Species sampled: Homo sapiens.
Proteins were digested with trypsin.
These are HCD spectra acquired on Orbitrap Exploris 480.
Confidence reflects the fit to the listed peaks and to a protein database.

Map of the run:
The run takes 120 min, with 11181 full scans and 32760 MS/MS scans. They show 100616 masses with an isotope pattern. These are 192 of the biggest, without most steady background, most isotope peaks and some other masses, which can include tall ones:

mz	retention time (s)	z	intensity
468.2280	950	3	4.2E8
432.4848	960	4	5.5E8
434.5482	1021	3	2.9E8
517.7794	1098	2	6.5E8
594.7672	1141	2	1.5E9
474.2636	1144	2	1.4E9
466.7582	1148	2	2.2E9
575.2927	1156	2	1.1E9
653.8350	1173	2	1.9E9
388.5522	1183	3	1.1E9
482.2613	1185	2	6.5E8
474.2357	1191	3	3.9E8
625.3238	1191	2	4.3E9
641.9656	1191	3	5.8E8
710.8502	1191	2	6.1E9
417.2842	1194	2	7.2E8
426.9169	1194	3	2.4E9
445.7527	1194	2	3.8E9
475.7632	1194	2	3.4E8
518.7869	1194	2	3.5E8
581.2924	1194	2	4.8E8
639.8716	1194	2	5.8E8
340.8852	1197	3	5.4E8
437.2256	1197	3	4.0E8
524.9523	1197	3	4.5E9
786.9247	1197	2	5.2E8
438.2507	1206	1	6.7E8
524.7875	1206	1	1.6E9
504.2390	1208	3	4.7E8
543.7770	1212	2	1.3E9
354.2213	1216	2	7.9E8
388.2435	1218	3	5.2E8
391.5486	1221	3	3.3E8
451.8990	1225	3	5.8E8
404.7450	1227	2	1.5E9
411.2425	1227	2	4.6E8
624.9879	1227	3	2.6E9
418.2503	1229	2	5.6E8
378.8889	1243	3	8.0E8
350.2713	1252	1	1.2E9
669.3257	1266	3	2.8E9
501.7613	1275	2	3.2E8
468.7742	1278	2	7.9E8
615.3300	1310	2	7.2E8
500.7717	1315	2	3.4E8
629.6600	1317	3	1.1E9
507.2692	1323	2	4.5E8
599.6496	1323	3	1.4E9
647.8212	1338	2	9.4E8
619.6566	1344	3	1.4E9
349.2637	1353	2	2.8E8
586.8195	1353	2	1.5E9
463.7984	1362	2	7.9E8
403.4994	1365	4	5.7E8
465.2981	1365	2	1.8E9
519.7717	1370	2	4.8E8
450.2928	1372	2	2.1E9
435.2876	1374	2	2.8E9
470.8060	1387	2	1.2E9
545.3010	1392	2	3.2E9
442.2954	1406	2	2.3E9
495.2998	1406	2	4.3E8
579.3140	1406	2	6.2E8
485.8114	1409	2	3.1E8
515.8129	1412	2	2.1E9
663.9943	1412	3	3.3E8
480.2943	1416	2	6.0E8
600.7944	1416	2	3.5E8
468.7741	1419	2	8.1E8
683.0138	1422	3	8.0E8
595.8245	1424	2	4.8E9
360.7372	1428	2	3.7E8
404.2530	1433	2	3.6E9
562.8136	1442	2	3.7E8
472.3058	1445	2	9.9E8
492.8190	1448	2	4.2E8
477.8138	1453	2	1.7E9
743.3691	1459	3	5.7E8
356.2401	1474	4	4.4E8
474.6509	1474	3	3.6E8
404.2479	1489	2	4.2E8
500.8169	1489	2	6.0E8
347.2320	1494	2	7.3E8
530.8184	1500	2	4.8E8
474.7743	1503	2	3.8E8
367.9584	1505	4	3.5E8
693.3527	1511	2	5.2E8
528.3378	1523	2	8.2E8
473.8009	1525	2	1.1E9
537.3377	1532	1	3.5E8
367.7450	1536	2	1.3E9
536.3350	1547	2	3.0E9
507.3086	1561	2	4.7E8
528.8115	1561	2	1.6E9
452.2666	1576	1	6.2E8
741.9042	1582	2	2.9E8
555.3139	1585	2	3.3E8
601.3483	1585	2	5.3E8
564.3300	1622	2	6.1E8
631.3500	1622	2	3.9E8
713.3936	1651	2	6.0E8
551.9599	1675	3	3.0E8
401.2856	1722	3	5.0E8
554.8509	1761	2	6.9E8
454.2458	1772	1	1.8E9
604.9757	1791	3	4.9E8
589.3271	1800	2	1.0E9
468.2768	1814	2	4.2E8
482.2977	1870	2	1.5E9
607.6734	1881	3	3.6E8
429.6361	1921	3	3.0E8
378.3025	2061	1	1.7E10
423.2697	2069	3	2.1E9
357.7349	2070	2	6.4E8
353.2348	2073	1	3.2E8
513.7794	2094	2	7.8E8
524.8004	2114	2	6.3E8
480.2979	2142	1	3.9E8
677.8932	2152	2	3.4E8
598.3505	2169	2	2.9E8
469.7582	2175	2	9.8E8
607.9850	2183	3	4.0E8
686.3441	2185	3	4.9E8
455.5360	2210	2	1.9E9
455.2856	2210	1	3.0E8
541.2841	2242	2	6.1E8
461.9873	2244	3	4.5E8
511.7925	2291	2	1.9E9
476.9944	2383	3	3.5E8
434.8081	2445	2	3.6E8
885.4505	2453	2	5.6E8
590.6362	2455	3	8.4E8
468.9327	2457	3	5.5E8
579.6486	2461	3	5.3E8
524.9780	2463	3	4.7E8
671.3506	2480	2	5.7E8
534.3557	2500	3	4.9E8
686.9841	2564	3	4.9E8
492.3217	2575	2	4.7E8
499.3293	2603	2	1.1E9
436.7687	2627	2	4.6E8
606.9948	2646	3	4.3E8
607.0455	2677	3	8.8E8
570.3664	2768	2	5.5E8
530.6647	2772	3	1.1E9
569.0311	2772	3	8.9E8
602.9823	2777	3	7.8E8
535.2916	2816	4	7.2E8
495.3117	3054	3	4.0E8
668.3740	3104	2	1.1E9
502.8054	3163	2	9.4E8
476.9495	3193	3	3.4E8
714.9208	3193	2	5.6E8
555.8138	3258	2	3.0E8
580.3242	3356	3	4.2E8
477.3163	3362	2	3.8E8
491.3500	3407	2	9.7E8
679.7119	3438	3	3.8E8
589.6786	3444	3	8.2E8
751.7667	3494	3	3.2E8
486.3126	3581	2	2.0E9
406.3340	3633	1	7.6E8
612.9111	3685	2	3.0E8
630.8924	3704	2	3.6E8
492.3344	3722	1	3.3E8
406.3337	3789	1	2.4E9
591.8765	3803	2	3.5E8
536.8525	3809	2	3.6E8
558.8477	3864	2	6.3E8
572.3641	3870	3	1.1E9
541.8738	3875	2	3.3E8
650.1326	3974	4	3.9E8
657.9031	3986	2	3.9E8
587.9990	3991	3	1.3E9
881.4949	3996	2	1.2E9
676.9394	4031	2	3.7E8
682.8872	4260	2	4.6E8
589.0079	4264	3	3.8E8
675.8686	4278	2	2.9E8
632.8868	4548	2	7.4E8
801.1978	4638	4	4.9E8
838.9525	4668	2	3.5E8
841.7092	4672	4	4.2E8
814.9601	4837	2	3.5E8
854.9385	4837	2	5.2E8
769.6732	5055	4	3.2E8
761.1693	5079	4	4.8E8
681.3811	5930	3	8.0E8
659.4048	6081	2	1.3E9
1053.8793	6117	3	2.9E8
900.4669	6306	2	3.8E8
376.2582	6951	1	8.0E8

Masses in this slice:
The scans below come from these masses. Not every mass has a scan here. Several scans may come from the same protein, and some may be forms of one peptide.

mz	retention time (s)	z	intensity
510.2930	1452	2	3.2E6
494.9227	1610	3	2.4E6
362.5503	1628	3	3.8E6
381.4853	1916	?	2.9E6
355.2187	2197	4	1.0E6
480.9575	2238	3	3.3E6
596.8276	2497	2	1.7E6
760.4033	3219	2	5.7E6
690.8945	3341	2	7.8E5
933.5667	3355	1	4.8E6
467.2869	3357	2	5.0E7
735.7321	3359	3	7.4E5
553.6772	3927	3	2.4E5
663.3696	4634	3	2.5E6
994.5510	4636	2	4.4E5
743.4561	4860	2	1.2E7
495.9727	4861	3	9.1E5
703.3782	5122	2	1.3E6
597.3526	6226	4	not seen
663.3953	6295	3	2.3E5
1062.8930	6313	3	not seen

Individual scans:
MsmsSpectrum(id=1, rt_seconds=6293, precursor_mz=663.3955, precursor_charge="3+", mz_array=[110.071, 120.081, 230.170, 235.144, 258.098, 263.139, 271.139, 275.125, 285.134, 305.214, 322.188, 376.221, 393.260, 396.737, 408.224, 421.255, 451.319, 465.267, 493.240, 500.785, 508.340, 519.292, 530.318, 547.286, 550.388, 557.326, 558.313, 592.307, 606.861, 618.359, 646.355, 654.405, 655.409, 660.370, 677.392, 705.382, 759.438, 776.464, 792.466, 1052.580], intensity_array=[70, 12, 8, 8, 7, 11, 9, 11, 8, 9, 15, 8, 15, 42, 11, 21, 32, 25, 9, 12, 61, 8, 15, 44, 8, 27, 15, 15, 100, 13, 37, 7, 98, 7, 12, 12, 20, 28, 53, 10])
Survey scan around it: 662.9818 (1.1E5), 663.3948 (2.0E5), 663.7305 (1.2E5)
Sequence: [+304.2071]-VLVC[+57.0215]VLAHHFGK[+304.2071]
Match probability: 98%
From: Hemoglobin subunit beta (HBB, P68871) (or a close relative)
Fragment ions: 110.071: Imm-H; 120.081: Imm-F; 275.125: HH internal; 285.134: HF internal; 305.214: whole tag; 322.188: LAH internal; 396.737: y4++; 421.255: VLAH internal; 451.319: y1; 465.267: y5++; 500.785: y6++; 508.340: y2; 557.326: y7++; 606.861: y8++; 655.409: y3; 776.464: b4; 792.466: y4

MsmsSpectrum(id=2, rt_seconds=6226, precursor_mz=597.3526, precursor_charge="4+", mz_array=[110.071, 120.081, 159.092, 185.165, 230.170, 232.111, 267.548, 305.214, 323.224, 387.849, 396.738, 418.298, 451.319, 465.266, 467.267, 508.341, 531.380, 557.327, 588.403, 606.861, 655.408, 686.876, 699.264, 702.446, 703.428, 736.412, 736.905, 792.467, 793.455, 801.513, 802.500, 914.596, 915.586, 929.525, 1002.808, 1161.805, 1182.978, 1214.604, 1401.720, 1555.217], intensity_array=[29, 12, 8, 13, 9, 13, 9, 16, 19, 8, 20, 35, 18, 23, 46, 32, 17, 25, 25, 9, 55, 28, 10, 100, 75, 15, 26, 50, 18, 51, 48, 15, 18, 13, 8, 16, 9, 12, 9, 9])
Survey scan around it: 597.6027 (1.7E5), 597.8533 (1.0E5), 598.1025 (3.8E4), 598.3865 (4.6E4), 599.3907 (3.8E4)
Relative to scan 1, the neutral mass is about 398.22 Da heavier. The peaks in common include that scan's y1, y2, y3, y4, y4++, y5++, y7++ and y8++.
Sequence: [+304.2071]-LLGN[+0.9840]VLVC[+57.0215]VLAHHFGK[+304.2071]
Match probability: 80%
From: Hemoglobin subunit beta (HBB, P68871) (or a close relative), if the peptide is right
Fragment ions: 110.071: Imm-H; 120.081: Imm-F; 305.214: whole tag; 396.738: y4++; 418.298: b1; 451.319: y1; 465.266: y5++; 508.341: y2; 531.380: b2; 557.327: y7++; 588.403: b3; 606.861: y8++; 655.408: y3; 686.876: y9++; 703.428: b4; 736.412: y10++; 792.467: y4; 802.500: b5; 915.586: b6; 929.525: y5

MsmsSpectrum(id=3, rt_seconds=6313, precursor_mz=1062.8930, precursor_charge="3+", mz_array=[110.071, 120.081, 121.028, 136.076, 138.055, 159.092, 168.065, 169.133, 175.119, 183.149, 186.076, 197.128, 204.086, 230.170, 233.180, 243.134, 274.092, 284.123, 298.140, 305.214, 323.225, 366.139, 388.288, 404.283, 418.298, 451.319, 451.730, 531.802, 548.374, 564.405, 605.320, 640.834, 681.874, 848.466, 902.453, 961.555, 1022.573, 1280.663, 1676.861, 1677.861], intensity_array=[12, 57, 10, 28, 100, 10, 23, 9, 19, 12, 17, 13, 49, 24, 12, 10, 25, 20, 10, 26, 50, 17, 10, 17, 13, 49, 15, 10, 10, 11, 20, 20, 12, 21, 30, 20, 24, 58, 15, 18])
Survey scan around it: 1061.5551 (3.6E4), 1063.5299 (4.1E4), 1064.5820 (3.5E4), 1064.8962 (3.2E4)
Sequence: [+304.2071]-VDLSELTSNVFPEGLPPSYVFVSTQR with an M+1 precursor
Match probability: 60%
From: Collagen alpha-1(XXI) chain (COL21A1, Q96P44), if the peptide is right
Fragment ions: 120.081: Imm-F; 136.076: Imm-Y; 175.119: y1; 284.123: PEG internal; 305.214: whole tag; 404.283: b1; 640.834: y11++; 848.466: b5; 961.555: b6; 1280.663: y11; 1676.861: y15; 1677.861: y15 isotope

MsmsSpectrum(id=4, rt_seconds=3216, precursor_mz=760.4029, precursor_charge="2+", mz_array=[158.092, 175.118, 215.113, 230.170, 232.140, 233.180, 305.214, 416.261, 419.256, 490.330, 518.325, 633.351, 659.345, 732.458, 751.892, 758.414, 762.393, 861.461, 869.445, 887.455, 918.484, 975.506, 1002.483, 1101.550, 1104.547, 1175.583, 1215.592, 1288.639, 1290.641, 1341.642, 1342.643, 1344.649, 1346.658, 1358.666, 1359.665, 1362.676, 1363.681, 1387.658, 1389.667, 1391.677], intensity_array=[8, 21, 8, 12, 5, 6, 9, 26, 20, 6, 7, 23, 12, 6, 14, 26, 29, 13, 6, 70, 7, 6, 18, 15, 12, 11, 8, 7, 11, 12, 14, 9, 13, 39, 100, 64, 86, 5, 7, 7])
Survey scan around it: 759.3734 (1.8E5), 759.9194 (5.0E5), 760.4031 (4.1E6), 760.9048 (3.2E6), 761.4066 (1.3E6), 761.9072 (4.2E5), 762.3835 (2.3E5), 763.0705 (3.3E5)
Sequence: [+304.2071]-NVDEVGGEALGR
Match probability: 99%
From: Hemoglobin subunit beta (HBB, P68871) (or a close relative)
Fragment ions: 158.092: y1-NH3; 175.118: y1; 215.113: y2-NH3; 232.140: y2; 305.214: whole tag; 416.261: y4; 419.256: b1; 490.330: a2; 518.325: b2; 633.351: b3; 659.345: y7; 751.892: precursor-NH3++; 758.414: y8; 762.393: b4; 861.461: b5; 869.445: y9-H2O; 887.455: y9; 918.484: b6; 975.506: b7; 1002.483: y10; 1101.550: y11; 1104.547: b8; 1175.583: b9

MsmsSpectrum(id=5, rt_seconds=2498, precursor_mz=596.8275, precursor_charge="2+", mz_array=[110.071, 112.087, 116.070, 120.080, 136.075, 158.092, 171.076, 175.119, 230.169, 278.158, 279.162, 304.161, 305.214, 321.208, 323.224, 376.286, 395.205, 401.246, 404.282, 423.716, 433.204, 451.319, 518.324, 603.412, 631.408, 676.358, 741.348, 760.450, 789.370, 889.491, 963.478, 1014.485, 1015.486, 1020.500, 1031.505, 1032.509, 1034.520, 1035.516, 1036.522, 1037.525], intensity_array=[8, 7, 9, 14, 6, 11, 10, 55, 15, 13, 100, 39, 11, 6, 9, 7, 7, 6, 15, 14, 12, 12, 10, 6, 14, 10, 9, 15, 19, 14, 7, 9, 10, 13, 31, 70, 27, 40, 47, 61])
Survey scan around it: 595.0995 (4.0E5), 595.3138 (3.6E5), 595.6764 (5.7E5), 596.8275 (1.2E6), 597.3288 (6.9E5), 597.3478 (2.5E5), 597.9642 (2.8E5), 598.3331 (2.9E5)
Sequence: [+304.2071]-VGGLEEER
Match probability: 99%
From: Amyloid beta precursor like protein 2 (APLP2, Q06481)
Fragment ions: 112.087: Imm-R-NH3; 158.092: y1-NH3; 175.119: y1; 304.161: y2; 305.214: whole tag; 376.286: a1; 404.282: b1; 433.204: y3; 518.324: b3; 603.412: a4; 631.408: b4; 760.450: b5; 789.370: y7; 889.491: b6

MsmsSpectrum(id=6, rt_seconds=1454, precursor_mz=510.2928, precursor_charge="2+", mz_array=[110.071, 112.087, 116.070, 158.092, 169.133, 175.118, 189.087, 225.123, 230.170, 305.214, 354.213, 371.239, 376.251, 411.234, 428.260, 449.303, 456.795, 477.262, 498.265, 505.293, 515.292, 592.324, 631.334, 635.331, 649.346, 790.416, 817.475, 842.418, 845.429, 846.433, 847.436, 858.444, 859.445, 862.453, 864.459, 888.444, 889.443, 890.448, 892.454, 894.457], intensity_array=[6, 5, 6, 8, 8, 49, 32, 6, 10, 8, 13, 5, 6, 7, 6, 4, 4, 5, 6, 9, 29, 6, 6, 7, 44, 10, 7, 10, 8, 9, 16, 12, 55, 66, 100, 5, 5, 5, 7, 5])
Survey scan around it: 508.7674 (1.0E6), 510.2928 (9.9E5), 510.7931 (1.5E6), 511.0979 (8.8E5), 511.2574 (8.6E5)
Sequence: [+304.2071]-AQ[+0.9840]SGPVR
Match probability: 99%
From: Adenylyl cyclase-associated protein 1 (CAP1, Q01518)
Fragment ions: 112.087: Imm-R-NH3; 158.092: y1-NH3; 175.118: y1; 305.214: whole tag; 354.213: y3-NH3; 371.239: y3; 376.251: b1; 411.234: y4-NH3; 428.260: y4; 498.265: y5-NH3; 505.293: b2; 515.292: y5; 592.324: b3; 631.334: b4-H2O; 649.346: b4

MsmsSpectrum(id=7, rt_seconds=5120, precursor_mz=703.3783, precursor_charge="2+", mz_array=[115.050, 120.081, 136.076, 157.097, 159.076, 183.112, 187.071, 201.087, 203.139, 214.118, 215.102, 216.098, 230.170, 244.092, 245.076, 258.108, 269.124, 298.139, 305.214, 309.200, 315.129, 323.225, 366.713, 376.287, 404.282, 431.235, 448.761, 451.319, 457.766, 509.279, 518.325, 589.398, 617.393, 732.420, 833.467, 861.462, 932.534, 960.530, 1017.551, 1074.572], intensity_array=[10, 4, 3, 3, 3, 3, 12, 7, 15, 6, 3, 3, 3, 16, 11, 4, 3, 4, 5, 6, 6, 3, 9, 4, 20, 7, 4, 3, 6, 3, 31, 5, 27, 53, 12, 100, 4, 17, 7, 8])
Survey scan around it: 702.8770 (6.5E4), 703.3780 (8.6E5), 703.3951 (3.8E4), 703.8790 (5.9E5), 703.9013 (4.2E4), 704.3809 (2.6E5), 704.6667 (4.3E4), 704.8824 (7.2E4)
Sequence: [+304.2071]-VNVDEVGGEAL
Match probability: 99%
From: Hemoglobin subunit beta (HBB, P68871) (or a close relative)
Fragment ions: 115.050: GG internal; 157.097: VG internal; 159.076: GE-CO internal; 187.071: GE internal; 201.087: EA internal; 203.139: y2; 214.118: NV internal; 215.102: VD internal; 244.092: GGE internal; 245.076: DE internal; 258.108: GEA internal; 305.214: whole tag; 315.129: GGEA internal; 376.287: a1; 404.282: b1; 518.325: b2; 589.398: a3; 617.393: b3; 732.420: b4; 833.467: a5; 861.462: b5; 932.534: a6; 960.530: b6; 1017.551: b7; 1074.572: b8

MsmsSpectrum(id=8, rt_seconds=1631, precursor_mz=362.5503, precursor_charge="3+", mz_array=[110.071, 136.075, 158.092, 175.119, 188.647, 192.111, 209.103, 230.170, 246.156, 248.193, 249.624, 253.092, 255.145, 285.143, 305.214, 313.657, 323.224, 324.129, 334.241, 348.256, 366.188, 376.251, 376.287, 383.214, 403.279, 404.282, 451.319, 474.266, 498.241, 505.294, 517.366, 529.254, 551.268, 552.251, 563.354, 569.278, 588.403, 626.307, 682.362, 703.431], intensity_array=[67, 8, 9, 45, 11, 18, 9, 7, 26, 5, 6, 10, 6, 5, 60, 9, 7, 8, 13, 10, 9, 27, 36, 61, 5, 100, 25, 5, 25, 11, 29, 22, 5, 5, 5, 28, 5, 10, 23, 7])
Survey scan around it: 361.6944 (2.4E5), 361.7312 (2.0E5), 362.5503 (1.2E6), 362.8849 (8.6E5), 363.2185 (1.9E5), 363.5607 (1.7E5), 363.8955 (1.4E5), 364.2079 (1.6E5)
Sequence: [+304.2071]-VLADHAR
Match probability: 99%
From: Alanine--tRNA ligase, cytoplasmic (AARS1, P49588)
Fragment ions: 110.071: Imm-H; 158.092: y1-NH3; 175.119: y1; 192.111: y3++; 209.103: HA internal; 246.156: y2; 249.624: y4++; 253.092: DH internal; 285.143: y5++; 305.214: whole tag; 324.129: ADH internal; 366.188: y3-NH3; 376.287: a1; 383.214: y3; 404.282: b1; 498.241: y4; 517.366: b2; 551.268: y5-H2O; 552.251: y5-NH3; 569.278: y5; 588.403: b3; 682.362: y6; 703.431: b4

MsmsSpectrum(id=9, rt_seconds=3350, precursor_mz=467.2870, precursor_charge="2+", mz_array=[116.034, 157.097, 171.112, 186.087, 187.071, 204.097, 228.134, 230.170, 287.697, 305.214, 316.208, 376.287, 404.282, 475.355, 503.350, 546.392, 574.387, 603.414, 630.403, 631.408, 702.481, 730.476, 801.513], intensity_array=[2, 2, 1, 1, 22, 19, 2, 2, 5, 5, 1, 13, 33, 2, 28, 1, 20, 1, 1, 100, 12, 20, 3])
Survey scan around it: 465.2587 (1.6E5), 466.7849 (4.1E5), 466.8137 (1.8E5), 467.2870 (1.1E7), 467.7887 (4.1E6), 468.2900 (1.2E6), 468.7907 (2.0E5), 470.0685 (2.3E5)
Sequence: [+304.2071]-VVAGVAN
Match probability: 99%
From: Hemoglobin subunit beta (HBB, P68871) (or a close relative)
Fragment ions: 116.034: y1-NH3; 157.097: GV internal; 171.112: VA internal; 186.087: y2-H2O; 187.071: y2-NH3; 204.097: y2; 228.134: VAG internal; 305.214: whole tag; 376.287: a1; 404.282: b1; 475.355: a2; 503.350: b2; 546.392: a3; 574.387: b3; 603.414: a4; 631.408: b4; 702.481: a5; 730.476: b5; 801.513: b6

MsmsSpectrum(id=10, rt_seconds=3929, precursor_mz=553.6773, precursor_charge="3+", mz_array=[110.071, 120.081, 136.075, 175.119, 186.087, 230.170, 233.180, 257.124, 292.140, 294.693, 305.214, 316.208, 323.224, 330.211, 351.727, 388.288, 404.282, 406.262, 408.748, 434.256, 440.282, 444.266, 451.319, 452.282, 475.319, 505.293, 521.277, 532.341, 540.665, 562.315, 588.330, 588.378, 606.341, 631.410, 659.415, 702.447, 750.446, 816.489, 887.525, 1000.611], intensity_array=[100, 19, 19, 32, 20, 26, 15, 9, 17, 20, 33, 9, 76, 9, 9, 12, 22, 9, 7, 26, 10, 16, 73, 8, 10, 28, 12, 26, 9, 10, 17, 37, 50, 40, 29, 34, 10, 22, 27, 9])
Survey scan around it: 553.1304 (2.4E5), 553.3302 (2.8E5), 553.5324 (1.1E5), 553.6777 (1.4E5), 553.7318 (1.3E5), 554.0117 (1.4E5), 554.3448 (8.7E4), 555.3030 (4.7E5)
Sequence: [+304.2071]-VAGVANALAHK[+304.2071]
Match probability: 99%
From: Hemoglobin subunit beta (HBB, P68871) (or a close relative)
Fragment ions: 110.071: Imm-H; 186.087: AN internal; 257.124: ANA internal; 294.693: y2++; 305.214: whole tag; 330.211: y3++; 404.282: b1; 451.319: y1; 475.319: b2; 532.341: b3; 588.378: y2; 631.410: b4; 659.415: y3; 702.447: b5; 816.489: b6; 887.525: b7; 1000.611: b8

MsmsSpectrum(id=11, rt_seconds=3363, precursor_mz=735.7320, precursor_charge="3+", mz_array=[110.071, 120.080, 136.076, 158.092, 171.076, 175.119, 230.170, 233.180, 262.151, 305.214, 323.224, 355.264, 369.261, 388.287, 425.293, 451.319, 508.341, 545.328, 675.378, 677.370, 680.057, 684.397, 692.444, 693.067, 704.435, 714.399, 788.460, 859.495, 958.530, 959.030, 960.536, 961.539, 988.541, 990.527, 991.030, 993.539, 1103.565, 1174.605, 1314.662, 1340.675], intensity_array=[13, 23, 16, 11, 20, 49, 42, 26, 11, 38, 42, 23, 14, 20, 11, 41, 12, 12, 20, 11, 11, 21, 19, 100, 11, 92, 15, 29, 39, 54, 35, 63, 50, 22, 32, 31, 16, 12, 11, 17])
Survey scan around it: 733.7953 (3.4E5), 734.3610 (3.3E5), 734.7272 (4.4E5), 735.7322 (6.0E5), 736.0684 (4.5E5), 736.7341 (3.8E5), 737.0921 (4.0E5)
Sequence: [+304.2071]-K[+304.2071]M[+15.9949]M[+15.9949]ADEALGSGLVSR
Match probability: 99%
From: Delta(3,5)-Delta(2,4)-dienoyl-CoA isomerase, mitochondrial (ECH1, Q13011)
Fragment ions: 158.092: y1-NH3; 175.119: y1; 262.151: y2; 305.214: whole tag; 369.261: b1++; 675.378: y7; 714.399: precursor-CH4SO+++; 788.460: y8; 859.495: y9; 988.541: y10; 1103.565: y11; 1174.605: y12

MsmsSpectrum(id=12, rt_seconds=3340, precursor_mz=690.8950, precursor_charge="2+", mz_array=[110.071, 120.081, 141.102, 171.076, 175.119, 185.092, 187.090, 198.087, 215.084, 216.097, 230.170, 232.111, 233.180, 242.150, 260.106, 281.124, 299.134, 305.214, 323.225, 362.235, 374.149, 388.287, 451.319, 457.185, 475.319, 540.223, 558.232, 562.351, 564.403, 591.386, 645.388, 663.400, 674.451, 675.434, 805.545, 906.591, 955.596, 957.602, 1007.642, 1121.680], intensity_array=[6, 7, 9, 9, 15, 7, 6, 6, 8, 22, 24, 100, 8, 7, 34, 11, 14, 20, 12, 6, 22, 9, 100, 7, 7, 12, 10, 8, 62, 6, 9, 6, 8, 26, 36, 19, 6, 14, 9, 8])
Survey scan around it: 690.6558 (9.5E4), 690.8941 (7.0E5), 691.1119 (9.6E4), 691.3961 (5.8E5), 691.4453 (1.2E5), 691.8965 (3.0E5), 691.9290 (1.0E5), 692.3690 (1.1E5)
Sequence: C[+57.0215]VNTTLQIK[+304.2071]
Match probability: 99%
From: Adenylyl cyclase-associated protein 1 (CAP1, Q01518)
Fragment ions: 198.087: NT-H2O internal; 216.097: NT internal; 232.111: a2; 242.150: LQ internal; 260.106: b2; 305.214: whole tag; 374.149: b3; 451.319: y1; 457.185: b4-H2O; 558.232: b5-H2O; 564.403: y2; 674.451: y3-H2O; 675.434: y3-NH3; 805.545: y4; 906.591: y5; 1007.642: y6; 1121.680: y7

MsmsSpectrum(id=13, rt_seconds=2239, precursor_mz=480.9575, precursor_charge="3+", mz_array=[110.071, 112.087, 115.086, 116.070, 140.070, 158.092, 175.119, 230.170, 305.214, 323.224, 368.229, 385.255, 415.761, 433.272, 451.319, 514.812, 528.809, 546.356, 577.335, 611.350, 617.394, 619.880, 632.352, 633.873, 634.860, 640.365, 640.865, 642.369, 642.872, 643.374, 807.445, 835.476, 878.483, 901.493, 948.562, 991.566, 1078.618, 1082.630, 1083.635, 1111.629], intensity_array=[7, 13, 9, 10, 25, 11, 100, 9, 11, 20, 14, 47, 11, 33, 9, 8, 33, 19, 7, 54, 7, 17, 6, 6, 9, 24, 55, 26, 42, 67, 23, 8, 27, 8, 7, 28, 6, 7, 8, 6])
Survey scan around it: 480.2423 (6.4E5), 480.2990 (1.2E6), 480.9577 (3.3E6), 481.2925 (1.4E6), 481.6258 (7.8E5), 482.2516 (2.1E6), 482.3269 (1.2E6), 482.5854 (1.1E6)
Sequence: [+304.2071]-QLAGRPEPLR
Match probability: 99%
From: Protein tweety homolog 3 (TTYH3, Q9C0H2)
Fragment ions: 112.087: Imm-R-NH3; 158.092: y1-NH3; 175.119: y1; 305.214: whole tag; 368.229: y3-NH3; 385.255: y3; 415.761: b5++; 433.272: b1; 528.809: b7++; 546.356: b2; 577.335: b8++; 611.350: y5; 617.394: b3; 633.873: b9++; 807.445: y7-NH3; 878.483: y8-NH3; 991.566: y9-NH3

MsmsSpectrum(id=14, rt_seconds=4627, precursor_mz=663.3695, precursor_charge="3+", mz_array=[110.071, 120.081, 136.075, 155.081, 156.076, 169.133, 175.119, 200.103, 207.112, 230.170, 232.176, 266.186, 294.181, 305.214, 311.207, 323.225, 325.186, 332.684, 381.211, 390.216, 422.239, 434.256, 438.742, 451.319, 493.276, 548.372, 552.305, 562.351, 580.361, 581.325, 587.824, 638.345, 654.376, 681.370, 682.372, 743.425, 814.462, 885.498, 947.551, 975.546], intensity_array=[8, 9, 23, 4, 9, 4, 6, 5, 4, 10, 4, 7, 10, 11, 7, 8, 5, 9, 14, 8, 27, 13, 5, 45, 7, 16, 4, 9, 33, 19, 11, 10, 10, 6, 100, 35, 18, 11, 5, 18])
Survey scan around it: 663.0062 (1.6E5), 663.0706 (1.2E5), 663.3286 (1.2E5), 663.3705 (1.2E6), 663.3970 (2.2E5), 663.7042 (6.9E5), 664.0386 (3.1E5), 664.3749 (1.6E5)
Sequence: [+304.2071]-EFTPPVQAAYQ[+0.9840]K[+304.2071]
Match probability: 99%
From: Hemoglobin subunit beta (HBB, P68871) (or a close relative)
Fragment ions: 120.081: Imm-F; 136.075: Imm-Y; 200.103: QA internal; 294.181: PPV internal; 305.214: whole tag; 325.186: PVQ internal; 422.239: PPVQ internal; 434.256: b1; 451.319: y1; 493.276: PPVQA internal; 562.351: y2-H2O; 580.361: y2; 581.325: b2; 654.376: a3; 682.372: b3; 743.425: y3; 814.462: y4; 885.498: y5; 947.551: a6; 975.546: b6

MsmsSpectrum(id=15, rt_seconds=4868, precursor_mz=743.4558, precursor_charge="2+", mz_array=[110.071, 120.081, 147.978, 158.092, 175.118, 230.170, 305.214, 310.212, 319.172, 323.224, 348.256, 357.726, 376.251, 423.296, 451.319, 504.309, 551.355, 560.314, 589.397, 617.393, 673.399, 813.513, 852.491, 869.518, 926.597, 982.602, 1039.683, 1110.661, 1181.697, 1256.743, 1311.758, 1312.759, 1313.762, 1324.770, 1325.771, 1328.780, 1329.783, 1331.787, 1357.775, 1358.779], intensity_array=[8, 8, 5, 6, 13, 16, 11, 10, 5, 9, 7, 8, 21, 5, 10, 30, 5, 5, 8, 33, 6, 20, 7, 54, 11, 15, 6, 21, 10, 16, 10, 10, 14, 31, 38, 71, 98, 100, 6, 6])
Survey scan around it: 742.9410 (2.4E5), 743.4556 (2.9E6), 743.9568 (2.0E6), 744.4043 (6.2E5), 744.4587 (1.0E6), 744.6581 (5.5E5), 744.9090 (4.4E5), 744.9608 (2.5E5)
Sequence: [+304.2071]-AQLPVLLQSGR
Match probability: 99%
From: Collagen alpha-1(XXI) chain (COL21A1, Q96P44)
Fragment ions: 158.092: y1-NH3; 175.118: y1; 305.214: whole tag; 310.212: LPV internal; 319.172: y3; 348.256: a1; 376.251: b1; 423.296: LPVL internal; 504.309: b2; 551.355: PVLLQ internal; 560.314: y5; 589.397: a3; 617.393: b3; 673.399: y6; 813.513: b5; 852.491: y8-NH3; 869.518: y8; 926.597: b6; 982.602: y9; 1039.683: b7; 1110.661: y10

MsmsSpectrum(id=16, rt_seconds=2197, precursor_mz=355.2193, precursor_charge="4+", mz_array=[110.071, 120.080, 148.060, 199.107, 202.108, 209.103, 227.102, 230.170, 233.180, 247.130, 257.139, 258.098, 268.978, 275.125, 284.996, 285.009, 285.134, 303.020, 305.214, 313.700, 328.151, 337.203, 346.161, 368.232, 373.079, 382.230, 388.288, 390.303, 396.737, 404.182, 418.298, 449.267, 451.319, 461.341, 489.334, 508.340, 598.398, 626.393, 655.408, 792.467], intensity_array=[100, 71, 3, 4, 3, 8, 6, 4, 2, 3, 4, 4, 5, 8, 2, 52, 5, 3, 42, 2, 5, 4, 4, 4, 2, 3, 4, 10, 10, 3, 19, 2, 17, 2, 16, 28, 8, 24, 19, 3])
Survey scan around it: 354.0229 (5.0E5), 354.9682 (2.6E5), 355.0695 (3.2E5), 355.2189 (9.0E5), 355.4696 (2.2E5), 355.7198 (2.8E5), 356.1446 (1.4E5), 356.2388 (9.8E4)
Relative to scan 1, the neutral mass is about 570.32 Da lighter. Recurring here: that scan's y1, y2, y3, y4 and y4++.
Sequence: [+304.2071]-LAHHFGK[+304.2071]
Match probability: 99%
From: Hemoglobin subunit beta (HBB, P68871) (or a close relative)
Fragment ions: 110.071: Imm-H; 120.080: Imm-F; 209.103: AH internal; 247.130: HH-CO internal; 257.139: HF-CO internal; 275.125: HH internal; 285.134: HF internal; 305.214: whole tag; 313.700: b3++; 346.161: AHH internal; 382.230: b4++; 390.303: a1; 396.737: y4++; 418.298: b1; 451.319: y1; 461.341: a2; 489.334: b2; 508.340: y2; 598.398: a3; 626.393: b3; 655.408: y3; 792.467: y4

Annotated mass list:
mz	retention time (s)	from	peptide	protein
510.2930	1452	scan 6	[+304.2071]-AQ[+0.9840]SGPVR	CAP1
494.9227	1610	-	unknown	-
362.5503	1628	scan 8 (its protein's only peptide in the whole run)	[+304.2071]-VLADHAR	AARS1 (rests on one peptide)
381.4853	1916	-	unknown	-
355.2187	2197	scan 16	[+304.2071]-LAHHFGK[+304.2071]	HBB (or a close relative)
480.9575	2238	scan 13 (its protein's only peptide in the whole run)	[+304.2071]-QLAGRPEPLR	TTYH3 (rests on one peptide)
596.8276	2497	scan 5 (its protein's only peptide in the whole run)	[+304.2071]-VGGLEEER	APLP2 (rests on one peptide)
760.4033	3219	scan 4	[+304.2071]-NVDEVGGEALGR	HBB (or a close relative)
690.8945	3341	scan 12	C[+57.0215]VNTTLQIK[+304.2071]	CAP1
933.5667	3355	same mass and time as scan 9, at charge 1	[+304.2071]-VVAGVAN	HBB (or a close relative)
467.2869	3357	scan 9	[+304.2071]-VVAGVAN	HBB (or a close relative)
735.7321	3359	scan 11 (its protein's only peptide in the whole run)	[+304.2071]-K[+304.2071]M[+15.9949]M[+15.9949]ADEALGSGLVSR	ECH1 (rests on one peptide)
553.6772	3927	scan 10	[+304.2071]-VAGVANALAHK[+304.2071]	HBB (or a close relative)
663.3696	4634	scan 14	[+304.2071]-EFTPPVQAAYQ[+0.9840]K[+304.2071]	HBB (or a close relative)
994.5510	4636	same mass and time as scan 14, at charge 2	[+304.2071]-EFTPPVQAAYQ[+0.9840]K[+304.2071]	HBB (or a close relative)
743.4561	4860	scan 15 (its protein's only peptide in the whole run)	[+304.2071]-AQLPVLLQSGR	COL21A1 (rests on one peptide)
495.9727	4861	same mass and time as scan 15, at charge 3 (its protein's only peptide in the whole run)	[+304.2071]-AQLPVLLQSGR	COL21A1 (rests on one peptide)
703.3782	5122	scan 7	[+304.2071]-VNVDEVGGEAL	HBB (or a close relative)
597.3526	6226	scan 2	[+304.2071]-LLGN[+0.9840]VLVC[+57.0215]VLAHHFGK[+304.2071] (uncertain)	HBB (or a close relative), if the peptide is right
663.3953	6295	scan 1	[+304.2071]-VLVC[+57.0215]VLAHHFGK[+304.2071]	HBB (or a close relative)
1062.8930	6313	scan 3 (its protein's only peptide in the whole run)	[+304.2071]-VDLSELTSNVFPEGLPPSYVFVSTQR with an M+1 precursor (uncertain)	COL21A1, if the peptide is right (rests on one peptide)

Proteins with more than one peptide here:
- Scans 1, 4, 7, 9, 10, 14 and 16: 7 peptides of Hemoglobin subunit beta (HBB, P68871). These scans cover residues 19-31 and 110-145 of its 147 residues. 2 of the peptides could also come from a close relative. Scan 2 may belong here too.
- Scans 6 and 12: 2 peptides of Adenylyl cyclase-associated protein 1 (CAP1, Q01518). These scans cover residues 288-294 and 356-364 of its 475 residues.